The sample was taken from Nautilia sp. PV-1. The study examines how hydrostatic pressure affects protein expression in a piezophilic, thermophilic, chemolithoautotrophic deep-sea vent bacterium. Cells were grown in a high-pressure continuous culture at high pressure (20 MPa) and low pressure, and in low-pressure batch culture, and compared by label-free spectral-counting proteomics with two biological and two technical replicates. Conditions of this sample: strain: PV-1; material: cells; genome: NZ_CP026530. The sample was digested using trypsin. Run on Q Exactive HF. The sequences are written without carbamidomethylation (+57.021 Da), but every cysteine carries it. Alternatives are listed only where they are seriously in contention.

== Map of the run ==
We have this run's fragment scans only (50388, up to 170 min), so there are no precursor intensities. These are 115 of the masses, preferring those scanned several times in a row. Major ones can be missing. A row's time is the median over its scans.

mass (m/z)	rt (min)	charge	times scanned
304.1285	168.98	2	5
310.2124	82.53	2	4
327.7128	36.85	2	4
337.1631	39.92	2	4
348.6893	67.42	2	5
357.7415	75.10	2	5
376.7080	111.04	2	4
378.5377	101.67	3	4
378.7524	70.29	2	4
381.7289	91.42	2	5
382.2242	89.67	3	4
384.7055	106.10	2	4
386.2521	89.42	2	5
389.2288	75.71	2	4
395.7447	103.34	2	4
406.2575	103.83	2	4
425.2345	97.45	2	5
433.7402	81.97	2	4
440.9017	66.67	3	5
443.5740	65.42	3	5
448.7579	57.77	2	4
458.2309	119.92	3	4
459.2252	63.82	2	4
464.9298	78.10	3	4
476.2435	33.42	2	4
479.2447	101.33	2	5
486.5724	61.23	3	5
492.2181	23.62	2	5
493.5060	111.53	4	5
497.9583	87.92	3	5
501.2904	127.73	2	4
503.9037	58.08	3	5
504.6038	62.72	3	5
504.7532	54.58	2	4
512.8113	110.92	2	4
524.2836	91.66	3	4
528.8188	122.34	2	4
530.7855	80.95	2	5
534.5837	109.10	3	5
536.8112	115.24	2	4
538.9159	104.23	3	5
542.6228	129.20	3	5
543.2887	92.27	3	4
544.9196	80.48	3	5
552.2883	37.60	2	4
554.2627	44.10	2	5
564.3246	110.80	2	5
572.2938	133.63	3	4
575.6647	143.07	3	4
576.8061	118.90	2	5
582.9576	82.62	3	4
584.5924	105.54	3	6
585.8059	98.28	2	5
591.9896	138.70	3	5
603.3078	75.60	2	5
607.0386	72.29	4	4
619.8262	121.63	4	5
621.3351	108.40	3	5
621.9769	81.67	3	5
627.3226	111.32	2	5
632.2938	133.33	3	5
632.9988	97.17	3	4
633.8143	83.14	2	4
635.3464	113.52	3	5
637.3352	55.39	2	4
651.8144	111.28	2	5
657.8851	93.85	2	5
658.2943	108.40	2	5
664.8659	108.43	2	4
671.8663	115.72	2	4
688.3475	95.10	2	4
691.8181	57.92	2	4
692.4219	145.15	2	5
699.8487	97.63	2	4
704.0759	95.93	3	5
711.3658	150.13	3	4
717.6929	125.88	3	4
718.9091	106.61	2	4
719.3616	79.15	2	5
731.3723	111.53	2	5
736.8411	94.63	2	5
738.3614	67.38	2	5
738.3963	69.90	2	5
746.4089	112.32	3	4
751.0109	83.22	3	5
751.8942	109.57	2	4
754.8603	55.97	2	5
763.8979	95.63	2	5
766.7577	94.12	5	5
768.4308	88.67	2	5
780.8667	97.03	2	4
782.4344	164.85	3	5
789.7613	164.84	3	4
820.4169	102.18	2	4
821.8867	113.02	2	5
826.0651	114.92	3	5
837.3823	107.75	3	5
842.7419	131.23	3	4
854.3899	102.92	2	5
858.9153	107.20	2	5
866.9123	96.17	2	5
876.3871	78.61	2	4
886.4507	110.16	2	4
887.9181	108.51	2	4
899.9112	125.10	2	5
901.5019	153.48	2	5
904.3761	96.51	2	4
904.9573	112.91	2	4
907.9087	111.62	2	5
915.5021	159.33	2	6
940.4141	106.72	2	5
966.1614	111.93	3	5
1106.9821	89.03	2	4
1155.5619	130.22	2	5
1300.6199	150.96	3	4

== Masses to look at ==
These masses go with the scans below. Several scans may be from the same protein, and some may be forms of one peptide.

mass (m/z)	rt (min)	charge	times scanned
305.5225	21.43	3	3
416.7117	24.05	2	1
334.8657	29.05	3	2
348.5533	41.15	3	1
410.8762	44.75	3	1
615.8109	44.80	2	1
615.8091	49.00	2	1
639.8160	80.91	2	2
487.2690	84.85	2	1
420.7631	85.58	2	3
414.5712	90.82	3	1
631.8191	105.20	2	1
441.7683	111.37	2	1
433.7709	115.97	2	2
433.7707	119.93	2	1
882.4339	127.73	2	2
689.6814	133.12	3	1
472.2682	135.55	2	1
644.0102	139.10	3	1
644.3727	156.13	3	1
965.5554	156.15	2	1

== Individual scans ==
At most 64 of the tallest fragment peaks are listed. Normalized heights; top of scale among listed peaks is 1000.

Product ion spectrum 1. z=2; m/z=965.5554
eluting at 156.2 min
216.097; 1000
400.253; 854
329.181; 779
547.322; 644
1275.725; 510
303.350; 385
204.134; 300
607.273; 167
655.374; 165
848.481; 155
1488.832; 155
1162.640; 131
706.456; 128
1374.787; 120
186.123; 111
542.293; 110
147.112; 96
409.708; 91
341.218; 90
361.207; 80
Fragment annotation: y1 +K (147.112), y2 +G (204.134), y4 +PV (400.253), y5 +F (547.322), y8 +STI (848.481), y11 +SQV (1162.640), y12 +L (1275.725), y13 +V (1374.787), y14 +N (1488.832), b2 +SQ (216.097), b3 +L (329.181), b6 +INV (655.374), y2-H2O (186.123), internal-LIN (341.218)
Possible sequences:
#1 SQLINVLSQVSTIFPVGK | very high

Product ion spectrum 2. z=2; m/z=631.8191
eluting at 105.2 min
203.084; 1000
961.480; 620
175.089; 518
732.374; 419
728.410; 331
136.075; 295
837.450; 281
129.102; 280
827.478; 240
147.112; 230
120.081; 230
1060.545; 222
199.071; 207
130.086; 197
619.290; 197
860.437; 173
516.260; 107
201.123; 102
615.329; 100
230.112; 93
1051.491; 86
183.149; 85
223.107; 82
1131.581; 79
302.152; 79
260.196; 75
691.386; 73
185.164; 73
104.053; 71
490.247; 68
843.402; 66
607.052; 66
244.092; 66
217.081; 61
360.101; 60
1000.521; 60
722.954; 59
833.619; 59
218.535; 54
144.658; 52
Fragment annotation: y1 +K (147.112), y2 +L (260.196), y4 +DD (490.247), y5 +E (619.290), y6 +I (732.374), y7 +Q (860.437), y8 +T (961.480), y9 +V (1060.545), y10 +A (1131.581), b2 +MA (203.084), b3 +V (302.152), y1-H2O (129.102), y1-NH3 (130.086), y7-NH3 (843.402), a2 (175.089), internal-VT (201.123), internal-TQ (230.112), internal-EDD (360.101), immonium M (104.053)
Possible sequences:
#1 MAVTQIEDDLK | very high

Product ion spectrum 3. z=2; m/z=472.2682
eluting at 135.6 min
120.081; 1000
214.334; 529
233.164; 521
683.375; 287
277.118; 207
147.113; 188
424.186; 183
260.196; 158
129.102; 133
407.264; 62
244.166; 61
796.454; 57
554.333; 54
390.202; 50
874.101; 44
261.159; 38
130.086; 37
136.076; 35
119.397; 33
Fragment annotation: y1 +K (147.113), y2 +I (260.196), y3 +F (407.264), y4 +F (554.333), y5 +E (683.375), y6 +I (796.454), b2 +FI (261.159), b3 +E (390.202), y1-H2O (129.102), y1-NH3 (130.086), a2 (233.164), internal-EF (277.118), internal-EFF (424.186), immonium F (120.081)
Possible sequences:
#1 FIEFFIK | very high

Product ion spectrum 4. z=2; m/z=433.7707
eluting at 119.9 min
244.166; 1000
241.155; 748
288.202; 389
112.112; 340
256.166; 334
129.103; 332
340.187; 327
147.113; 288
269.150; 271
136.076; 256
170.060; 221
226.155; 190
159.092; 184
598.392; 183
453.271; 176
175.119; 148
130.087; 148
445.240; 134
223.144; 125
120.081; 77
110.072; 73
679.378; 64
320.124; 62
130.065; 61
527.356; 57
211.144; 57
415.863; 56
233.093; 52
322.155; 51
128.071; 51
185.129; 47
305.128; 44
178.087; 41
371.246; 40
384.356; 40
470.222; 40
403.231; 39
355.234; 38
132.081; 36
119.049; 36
Fragment annotation: y1 +K (147.113), y2 +P (244.166), y5 +LAV (527.356), y6 +A (598.392), b2 +[+26.0157]-EL (269.150), b3 +A (340.187), b4 +L (453.271), y1-H2O (129.103), y1-NH3 (130.087), y2-H2O (226.155), a1 (128.071), a2 (241.155), internal-LA (185.129), internal-ALA (256.166), internal-ALAV (355.234)
Possible sequences:
#1 [+26.0157]-ELALAVPK | high

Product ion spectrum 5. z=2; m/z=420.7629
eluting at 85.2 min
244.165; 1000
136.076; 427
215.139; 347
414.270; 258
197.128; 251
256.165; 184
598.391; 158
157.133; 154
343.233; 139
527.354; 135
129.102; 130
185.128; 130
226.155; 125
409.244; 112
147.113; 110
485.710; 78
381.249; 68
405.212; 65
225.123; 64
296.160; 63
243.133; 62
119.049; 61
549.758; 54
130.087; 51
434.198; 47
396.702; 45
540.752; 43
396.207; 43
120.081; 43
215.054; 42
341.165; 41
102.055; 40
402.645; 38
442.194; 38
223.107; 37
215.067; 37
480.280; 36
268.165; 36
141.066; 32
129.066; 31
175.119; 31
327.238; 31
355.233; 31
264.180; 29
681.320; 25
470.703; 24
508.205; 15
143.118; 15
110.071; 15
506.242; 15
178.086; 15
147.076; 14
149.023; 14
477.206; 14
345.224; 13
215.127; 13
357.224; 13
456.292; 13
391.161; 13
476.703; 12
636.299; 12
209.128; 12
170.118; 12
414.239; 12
Relative to scan 4, this peptide measures about 26.02 Da lighter. Recurring here: that scan's y1, y2, y5 and y6. Shifted by that mass: scan 4's b2 to 243.133.
Fragment annotation: y1 +K (147.113), y2 +P (244.165), y3 +V (343.233), y4 +A (414.270), y5 +L (527.354), y5++ (264.180), y6 +A (598.391), b2 +EL (243.133), y1-H2O (129.102), y1-NH3 (130.087), y2-H2O (226.155), b2-H2O (225.123), b3-H2O (296.160), b4-H2O (409.244), b5-H2O (480.280), a1 (102.055), a2 (215.139), internal-LA-CO (157.133), internal-LA (185.128), internal-VP (197.128), internal-ALA (256.165), internal-AVP (268.165), internal-ALAV (355.233), internal-LAVP (381.249)
Possible sequences:
#1 ELALAVPK | very high

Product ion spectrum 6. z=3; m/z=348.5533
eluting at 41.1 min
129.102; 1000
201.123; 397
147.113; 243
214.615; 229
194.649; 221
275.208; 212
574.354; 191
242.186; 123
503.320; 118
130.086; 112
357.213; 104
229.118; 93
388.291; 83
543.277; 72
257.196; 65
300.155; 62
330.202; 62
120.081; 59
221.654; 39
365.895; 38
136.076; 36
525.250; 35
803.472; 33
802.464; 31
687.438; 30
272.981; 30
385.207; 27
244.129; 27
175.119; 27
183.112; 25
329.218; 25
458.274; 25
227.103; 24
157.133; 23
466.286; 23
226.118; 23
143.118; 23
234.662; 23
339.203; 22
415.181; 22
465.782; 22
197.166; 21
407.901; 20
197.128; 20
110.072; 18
Fragment annotation: y1 +K (147.113), y2 +K (275.208), y3 +I (388.291), y3++ (194.649), y4 +D (503.320), y5 +A (574.354), y6 +I (687.438), y7 +D (802.464), y8++ +K (465.782), b2 +LK (242.186), b3 +D (357.213), y1-H2O (129.102), y1-NH3 (130.086), y2-H2O (257.196), b3-H2O (339.203), a3 (329.218), internal-DIA (300.155), internal-DIAD (415.181), y8++ M+1 (466.286)
Possible sequences:
#1 LKDIADIKK | very high

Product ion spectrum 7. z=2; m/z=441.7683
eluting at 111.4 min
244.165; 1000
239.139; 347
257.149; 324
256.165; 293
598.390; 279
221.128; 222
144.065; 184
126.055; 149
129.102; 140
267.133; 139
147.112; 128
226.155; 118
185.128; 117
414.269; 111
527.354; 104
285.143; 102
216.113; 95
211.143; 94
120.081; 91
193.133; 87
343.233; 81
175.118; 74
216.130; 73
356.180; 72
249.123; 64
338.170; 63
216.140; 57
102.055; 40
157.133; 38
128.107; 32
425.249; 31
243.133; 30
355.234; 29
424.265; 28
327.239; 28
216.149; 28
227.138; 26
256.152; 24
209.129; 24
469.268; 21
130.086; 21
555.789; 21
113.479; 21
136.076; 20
Against scan 5, the neutral mass is about 42.01 Da heavier. The peaks in common include that scan's y1, y2, y3, y4, y5 and y6. Moved by the same mass: that scan's b2 to 285.143.
Fragment annotation: y1 +K (147.112), y2 +P (244.165), y3 +V (343.233), y4 +A (414.269), y5 +L (527.354), y6 +A (598.390), b2 +[+42.0106]-EL (285.143), b3 +A (356.180), b4 +L (469.268), y1-H2O (129.102), y1-NH3 (130.086), y2-H2O (226.155), y2-NH3 (227.138), b2-H2O (267.133), b3-H2O (338.170), a1 (144.065), a2 (257.149), internal-LA-CO (157.133), internal-LA (185.128), internal-ALA (256.165), internal-ALAV (355.234), immonium E (102.055)
Possible sequences:
#1 [+42.0106]-ELALAVPK | moderate

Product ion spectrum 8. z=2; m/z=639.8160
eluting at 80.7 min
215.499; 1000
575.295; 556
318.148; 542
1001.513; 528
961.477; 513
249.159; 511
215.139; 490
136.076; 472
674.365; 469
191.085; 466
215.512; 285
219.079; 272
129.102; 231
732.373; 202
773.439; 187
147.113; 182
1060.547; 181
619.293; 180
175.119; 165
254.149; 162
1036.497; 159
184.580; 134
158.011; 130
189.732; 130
Relative to scan 2, the neutral mass is about 15.99 Da heavier. Recurring here: scan 2's y1, y5, y6, y8 and y9. Shifted by that mass: that scan's b2 to 219.079, b3 to 318.148.
Fragment annotation: y1 +K (147.113), y5 (619.293), y6 +I (732.373), y8 +TQ (961.477), y9 +V (1060.547), b2 +M[+15.9949]A (219.079), b3 +V (318.148), y1-H2O (129.102), b3-CH4SO (254.149), a2 (191.085)
Possible sequences:
#1 M[+15.9949]AVTQIEDDLK | very high

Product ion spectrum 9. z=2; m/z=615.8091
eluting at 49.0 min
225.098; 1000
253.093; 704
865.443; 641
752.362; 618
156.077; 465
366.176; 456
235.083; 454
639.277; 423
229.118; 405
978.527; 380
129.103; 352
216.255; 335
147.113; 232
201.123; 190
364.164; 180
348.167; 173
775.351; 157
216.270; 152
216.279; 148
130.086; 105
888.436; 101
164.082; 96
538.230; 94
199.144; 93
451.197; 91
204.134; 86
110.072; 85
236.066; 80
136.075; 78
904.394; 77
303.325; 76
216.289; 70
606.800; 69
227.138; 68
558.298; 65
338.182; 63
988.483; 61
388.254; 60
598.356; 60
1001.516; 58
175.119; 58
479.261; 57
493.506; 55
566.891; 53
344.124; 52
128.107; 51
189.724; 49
Fragment annotation: y1 +K (147.113), y2 +G (204.134), y3 +C (364.164), y4 +S (451.197), y5 +S (538.230), y6 +T (639.277), y7 +I (752.362), y8 +I (865.443), y9 +I (978.527), y10++ +H (558.298), b2 +DH (253.093), b3 +I (366.176), b4 +I (479.261), y1-H2O (129.103), y1-NH3 (130.086), b2-H2O (235.083), b3-H2O (348.167), a2 (225.098), a3 (338.182), prec-H2O++ (606.800), immonium H (110.072)
Possible sequences:
#1 DHIIITSSCGK | very high

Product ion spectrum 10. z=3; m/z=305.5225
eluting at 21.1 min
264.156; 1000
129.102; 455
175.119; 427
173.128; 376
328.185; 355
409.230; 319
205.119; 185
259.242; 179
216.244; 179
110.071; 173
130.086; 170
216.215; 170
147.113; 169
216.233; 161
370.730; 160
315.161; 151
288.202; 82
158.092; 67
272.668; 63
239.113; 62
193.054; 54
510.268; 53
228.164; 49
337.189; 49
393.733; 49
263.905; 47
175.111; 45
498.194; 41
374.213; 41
Fragment annotation: none
Possible sequences: no reliable match

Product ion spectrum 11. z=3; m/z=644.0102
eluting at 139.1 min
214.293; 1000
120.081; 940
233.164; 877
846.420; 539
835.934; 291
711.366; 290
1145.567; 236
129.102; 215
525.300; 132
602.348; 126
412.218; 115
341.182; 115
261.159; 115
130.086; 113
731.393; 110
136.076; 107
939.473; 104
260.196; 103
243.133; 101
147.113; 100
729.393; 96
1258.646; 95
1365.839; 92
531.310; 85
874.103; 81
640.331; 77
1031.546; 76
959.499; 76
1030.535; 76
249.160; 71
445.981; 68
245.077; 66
Fragment annotation: none
Possible sequences: unassigned

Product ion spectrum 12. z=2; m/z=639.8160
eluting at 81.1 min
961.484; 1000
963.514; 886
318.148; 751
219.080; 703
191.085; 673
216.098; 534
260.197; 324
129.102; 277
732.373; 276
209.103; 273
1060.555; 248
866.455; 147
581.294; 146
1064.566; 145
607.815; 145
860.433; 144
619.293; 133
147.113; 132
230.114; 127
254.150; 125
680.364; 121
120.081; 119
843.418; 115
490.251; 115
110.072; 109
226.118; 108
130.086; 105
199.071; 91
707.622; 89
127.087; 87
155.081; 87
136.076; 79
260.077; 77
Same precursor as scan 8 and at about the same time. Shared peaks include that scan's b2, b3, y1, y5, y6, y8 and y9.
Fragment annotation: y1 +K (147.113), y2 +L (260.197), y4 +DD (490.251), y5 +E (619.293), y6 +I (732.373), y7 +Q (860.433), y8 +T (961.484), y9 +V (1060.555), b2 +M[+15.9949]A (219.080), b3 +V (318.148), y1-H2O (129.102), y1-NH3 (130.086), b2-CH4SO (155.081), b3-CH4SO (254.150), a2 (191.085), prec-CH4SO++ (607.815), internal-TQ (230.114)
Possible sequences:
#1 M[+15.9949]AVTQIEDDLK | very high
Further peaks fit a co-eluting peptide: NTTPSVVAFTDK, 2+, precursor 640.33. Ions: b2 (216.098), y5 (581.294), y6 (680.364), y8 (866.455), y9 (963.514), y10 (1064.566)

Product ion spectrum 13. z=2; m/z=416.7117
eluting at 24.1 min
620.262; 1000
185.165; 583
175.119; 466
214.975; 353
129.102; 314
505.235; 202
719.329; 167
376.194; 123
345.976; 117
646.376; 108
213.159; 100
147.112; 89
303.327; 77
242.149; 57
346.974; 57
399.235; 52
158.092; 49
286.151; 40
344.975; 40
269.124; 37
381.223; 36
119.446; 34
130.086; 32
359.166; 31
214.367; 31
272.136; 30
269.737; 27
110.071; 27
Fragment annotation: y1 +R (175.119), y3 +SN (376.194), y4 +E (505.235), y5 +D (620.262), y6 +V (719.329), b2 +LV (213.159), y1-NH3 (158.092), y2-NH3 (272.136), y3-NH3 (359.166), a2 (185.165)
Possible sequences:
#1 LVDESNR | very high

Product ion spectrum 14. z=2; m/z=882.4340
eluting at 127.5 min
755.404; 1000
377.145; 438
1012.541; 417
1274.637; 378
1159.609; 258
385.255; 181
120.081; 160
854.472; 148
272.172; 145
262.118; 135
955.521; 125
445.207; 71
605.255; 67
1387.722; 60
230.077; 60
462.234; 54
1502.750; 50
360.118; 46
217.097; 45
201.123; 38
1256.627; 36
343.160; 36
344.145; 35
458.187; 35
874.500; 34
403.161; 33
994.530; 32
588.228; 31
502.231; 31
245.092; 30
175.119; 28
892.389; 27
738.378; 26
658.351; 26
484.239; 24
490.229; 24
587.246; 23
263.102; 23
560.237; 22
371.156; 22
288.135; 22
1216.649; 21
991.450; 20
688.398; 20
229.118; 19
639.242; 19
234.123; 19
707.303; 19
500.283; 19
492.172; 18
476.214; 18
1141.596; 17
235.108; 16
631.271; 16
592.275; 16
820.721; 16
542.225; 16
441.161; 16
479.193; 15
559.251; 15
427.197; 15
Fragment annotation: none
Possible sequences: not identified

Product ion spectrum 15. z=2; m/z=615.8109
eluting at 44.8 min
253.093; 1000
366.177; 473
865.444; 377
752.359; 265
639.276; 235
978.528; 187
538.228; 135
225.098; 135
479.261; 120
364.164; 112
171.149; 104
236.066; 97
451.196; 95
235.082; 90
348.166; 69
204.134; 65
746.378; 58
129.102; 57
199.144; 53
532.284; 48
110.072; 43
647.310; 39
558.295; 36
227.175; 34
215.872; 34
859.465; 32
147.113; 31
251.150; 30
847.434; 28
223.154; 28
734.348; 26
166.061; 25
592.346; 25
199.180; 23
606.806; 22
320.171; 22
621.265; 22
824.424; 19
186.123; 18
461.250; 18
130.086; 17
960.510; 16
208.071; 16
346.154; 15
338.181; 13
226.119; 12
The same precursor as scan 9, but 4 min earlier. Recurring here: that scan's y3, y4, y5, y6, y7, y8, y9 and y10++.
Fragment annotation: y1 +K (147.113), y2 +G (204.134), y3 +C (364.164), y4 +S (451.196), y5 +S (538.228), y6 +T (639.276), y7 +I (752.359), y8 +I (865.444), y9 +I (978.528), y10++ +H (558.295), b2 +DH (253.093), b3 +I (366.177), b4 +I (479.261), b5 +I (592.346), y1-H2O (129.102), y1-NH3 (130.086), y2-H2O (186.123), y3-H2O (346.154), y6-H2O (621.265), y7-H2O (734.348), y8-H2O (847.434), y9-H2O (960.510), b2-H2O (235.082), b3-H2O (348.166), b4-H2O (461.250), a2 (225.098), a3 (338.181), prec-H2O++ (606.806), internal-II-CO (199.180), internal-HI-CO (223.154), internal-II (227.175), internal-HI (251.150), immonium H (110.072)
Possible sequences:
#1 DHIIITSSCGK | very high

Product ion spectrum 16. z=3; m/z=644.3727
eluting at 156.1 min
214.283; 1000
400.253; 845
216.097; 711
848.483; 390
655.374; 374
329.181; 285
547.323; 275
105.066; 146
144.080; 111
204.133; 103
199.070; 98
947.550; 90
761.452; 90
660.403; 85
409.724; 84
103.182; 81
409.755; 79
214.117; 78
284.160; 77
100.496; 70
Fragment annotation: y2 +GK (204.133), y4 +PV (400.253), y5 +F (547.323), y6 +I (660.403), y7 +T (761.452), y8 +S (848.483), y9 +V (947.550), b2 +SQ (216.097), b3 +L (329.181), b6 +INV (655.374), b2-NH3 (199.070), internal-NV (214.117)
Possible sequences:
#1 SQLINVLSQVSTIFPVGK isolated at M+1 | very high

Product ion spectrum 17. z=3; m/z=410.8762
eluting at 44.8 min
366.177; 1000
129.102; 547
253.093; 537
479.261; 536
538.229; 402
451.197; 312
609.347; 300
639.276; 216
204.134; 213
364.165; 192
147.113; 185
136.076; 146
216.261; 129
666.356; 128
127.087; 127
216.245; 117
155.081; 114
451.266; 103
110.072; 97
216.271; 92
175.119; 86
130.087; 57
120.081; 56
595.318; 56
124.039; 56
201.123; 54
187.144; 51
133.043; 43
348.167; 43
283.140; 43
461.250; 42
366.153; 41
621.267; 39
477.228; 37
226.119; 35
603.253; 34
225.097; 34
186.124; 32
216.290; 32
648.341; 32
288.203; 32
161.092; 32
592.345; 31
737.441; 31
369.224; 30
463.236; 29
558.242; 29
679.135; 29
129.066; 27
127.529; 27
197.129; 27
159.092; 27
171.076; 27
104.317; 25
The same neutral mass as scan 15, in a different charge state and at about the same time. The peaks in common include scan 15's b4, b5, y1, y2, y3, y4, y5 and y6.
Fragment annotation: y1 +K (147.113), y2 +G (204.134), y3 +C (364.165), y4 +S (451.197), y5 +S (538.229), y6 +T (639.276), b2 +DH (253.093), b3 +I (366.177), b4 +I (479.261), b5 +I (592.345), y1-H2O (129.102), y1-NH3 (130.087), y2-H2O (186.124), y6-H2O (621.267), b3-H2O (348.167), b4-H2O (461.250), a2 (225.097), a4 (451.266), immonium H (110.072), immonium C(cam) (133.043)
Possible sequences:
#1 DHIIITSSCGK | very high

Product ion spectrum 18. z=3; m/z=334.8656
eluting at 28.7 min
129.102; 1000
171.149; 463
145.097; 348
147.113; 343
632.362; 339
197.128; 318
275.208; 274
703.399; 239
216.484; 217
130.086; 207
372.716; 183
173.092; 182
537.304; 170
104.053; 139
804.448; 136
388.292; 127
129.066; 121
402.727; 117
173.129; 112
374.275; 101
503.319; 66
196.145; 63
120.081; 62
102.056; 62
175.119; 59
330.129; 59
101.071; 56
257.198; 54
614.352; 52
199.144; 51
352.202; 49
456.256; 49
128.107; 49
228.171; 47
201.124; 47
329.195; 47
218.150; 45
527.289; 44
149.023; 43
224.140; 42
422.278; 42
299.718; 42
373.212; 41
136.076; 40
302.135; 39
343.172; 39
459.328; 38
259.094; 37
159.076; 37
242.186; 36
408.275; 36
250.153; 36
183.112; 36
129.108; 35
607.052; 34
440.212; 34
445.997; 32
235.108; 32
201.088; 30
Fragment annotation: y1 +K (147.113), y2 +K (275.208), y3 +L (388.292), y4 +D (503.319), y5 +E (632.362), b2 +KI (242.186), y1-H2O (129.102), y1-NH3 (130.086), y2-H2O (257.198), y5-H2O (614.352), prec-NH3+++ (329.195), immonium E (102.056)
Possible sequences:
#1 KIEEDLKK | very high

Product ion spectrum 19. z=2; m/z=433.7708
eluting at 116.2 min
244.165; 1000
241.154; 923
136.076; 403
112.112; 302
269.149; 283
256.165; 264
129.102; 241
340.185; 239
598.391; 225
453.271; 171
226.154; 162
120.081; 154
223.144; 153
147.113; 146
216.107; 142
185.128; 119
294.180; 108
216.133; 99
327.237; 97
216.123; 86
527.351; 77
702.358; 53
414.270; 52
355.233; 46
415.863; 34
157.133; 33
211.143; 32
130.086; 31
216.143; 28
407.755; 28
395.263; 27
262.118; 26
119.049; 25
The same precursor as scan 4, but 4 min earlier. Shared peaks include scan 4's b2, b3, b4, y1, y2, y5 and y6.
Fragment annotation: y1 +K (147.113), y2 +P (244.165), y4 +AV (414.270), y5 +L (527.351), y6 +A (598.391), b2 +[+26.0157]-EL (269.149), b3 +A (340.185), b4 +L (453.271), y1-H2O (129.102), y1-NH3 (130.086), y2-H2O (226.154), a2 (241.154), internal-LA-CO (157.133), internal-LA (185.128), internal-ALA (256.165), internal-ALAV (355.233)
Possible sequences:
#1 [+26.0157]-ELALAVPK | high

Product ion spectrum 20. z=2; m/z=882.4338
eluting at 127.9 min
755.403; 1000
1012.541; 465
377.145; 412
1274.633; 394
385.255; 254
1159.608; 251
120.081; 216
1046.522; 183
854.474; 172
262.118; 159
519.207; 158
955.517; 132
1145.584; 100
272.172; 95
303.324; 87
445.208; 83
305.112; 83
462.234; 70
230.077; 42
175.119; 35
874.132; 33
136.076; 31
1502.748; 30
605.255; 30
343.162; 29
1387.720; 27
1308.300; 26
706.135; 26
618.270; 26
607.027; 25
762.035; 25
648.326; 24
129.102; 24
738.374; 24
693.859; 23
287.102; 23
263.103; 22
Fragment annotation: none
Possible sequences: unassigned

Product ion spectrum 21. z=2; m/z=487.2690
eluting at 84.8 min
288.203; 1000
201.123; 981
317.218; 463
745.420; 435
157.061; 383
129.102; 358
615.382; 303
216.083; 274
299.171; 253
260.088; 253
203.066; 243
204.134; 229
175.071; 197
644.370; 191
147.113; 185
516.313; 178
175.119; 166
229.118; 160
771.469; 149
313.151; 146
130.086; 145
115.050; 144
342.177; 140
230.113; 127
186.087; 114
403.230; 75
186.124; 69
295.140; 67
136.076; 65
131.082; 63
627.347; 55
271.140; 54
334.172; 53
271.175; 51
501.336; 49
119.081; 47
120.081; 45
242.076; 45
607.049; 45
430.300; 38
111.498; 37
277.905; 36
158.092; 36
Fragment annotation: y1 +R (175.119), y2 +I (288.203), y3 +D (403.230), y4 +I (516.313), y5 +Q (644.370), y6 +T (745.420), b2 +DL (229.118), y1-NH3 (158.092), y2-NH3 (271.175), y5-NH3 (627.347), a2 (201.123), internal-TQ (230.113)
Possible sequences:
#1 DLTQIDIR | very high

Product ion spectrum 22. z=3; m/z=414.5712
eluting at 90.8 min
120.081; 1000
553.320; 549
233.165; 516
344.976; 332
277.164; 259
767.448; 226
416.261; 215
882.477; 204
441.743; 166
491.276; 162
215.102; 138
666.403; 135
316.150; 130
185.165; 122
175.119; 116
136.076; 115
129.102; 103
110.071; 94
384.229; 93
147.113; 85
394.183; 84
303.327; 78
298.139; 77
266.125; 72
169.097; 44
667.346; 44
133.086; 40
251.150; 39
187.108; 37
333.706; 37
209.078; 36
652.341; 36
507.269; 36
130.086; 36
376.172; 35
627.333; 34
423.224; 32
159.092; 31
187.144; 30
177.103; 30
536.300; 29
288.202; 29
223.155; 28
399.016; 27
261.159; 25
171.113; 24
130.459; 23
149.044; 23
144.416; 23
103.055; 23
Fragment annotation: y1 +R (175.119), y2 +I (288.202), y3 +Q (416.261), y4 +H (553.320), y4++ (277.164), y5 +I (666.403), y5++ (333.706), y6 +T (767.448), y6++ (384.229), y7 +D (882.477), y7++ (441.743), y8++ +V (491.276), b2 +FI (261.159), a2 (233.165), internal-VD-CO (187.108), internal-VD (215.102), internal-IH-CO (223.155), internal-IH (251.150), internal-VDT-H2O (298.139), internal-VDT (316.150), immonium H (110.071), immonium F (120.081)
Possible sequences:
#1 FIVDTIHQIR | very high
Further peaks fit a co-eluting peptide: HQQLAMIFEK, 3+, precursor 415.55. Ions: y1 (147.113), b2 (266.125), b3 (394.183), y3 (423.224), b4 (507.269), y5 (667.346)

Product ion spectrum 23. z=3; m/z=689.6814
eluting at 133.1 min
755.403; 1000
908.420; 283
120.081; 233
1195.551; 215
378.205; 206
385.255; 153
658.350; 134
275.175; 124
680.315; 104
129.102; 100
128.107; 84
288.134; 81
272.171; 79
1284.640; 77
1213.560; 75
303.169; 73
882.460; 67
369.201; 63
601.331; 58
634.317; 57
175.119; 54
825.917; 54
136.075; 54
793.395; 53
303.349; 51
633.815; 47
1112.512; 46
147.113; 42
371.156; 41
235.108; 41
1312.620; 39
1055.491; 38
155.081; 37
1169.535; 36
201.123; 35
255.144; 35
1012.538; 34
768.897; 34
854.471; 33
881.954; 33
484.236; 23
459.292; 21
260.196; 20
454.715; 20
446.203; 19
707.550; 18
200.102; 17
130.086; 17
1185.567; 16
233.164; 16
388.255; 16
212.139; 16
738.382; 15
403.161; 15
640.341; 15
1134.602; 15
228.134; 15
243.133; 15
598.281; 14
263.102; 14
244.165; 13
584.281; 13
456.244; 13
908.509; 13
Fragment annotation: none
Possible sequences: none found

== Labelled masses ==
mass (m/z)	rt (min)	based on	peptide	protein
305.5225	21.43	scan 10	unlabelled	-
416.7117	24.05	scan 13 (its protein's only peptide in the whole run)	LVDESNR	Phenylacetic acid degradation protein PaaI (B9L9T2) (rests on one peptide)
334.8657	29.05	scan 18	KIEEDLKK	Acriflavin resistance protein (B9L9G5)
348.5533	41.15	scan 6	LKDIADIKK	Acriflavin resistance protein (B9L9G5)
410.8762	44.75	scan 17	DHIIITSSCGK	hcp
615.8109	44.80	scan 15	DHIIITSSCGK	hcp
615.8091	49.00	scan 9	DHIIITSSCGK	hcp
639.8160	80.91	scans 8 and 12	M[+15.9949]AVTQIEDDLK	Acriflavin resistance protein (B9L9G5)
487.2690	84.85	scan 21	DLTQIDIR	Acriflavin resistance protein (B9L9G5)
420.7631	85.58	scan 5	ELALAVPK	hcp
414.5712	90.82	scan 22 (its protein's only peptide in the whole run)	FIVDTIHQIR	histidine kinase (B9L7F8) (rests on one peptide)
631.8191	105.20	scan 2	MAVTQIEDDLK	Acriflavin resistance protein (B9L9G5)
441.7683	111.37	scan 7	[+42.0106]-ELALAVPK (uncertain)	hcp, if the peptide is right
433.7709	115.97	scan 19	[+26.0157]-ELALAVPK	hcp
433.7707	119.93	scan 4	[+26.0157]-ELALAVPK	hcp
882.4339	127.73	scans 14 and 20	unlabelled	-
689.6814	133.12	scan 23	unlabelled	-
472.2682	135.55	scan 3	FIEFFIK	Acriflavin resistance protein (B9L9G5)
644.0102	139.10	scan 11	unlabelled	-
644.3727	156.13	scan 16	SQLINVLSQVSTIFPVGK isolated at M+1	Acriflavin resistance protein (B9L9G5)
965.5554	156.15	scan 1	SQLINVLSQVSTIFPVGK	Acriflavin resistance protein (B9L9G5)

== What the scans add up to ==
- Scans 1, 2, 3, 6, 8, 12, 16, 18 and 21: 6 peptides of Acriflavin resistance protein (NAMH_0870, B9L9G5, Nautilia profundicola). These scans cover residues 4-10, 63-73, 169-176, 200-217, 250-258 and 567-574 of its 1023 residues.
- Scans 4, 5, 9, 15, 17 and 19: 2 peptides of Hydroxylamine reductase (hcp, B9LA15, Nautilia profundicola). These scans cover residues 336-354 of its 473 residues. Scan 7 may belong here too.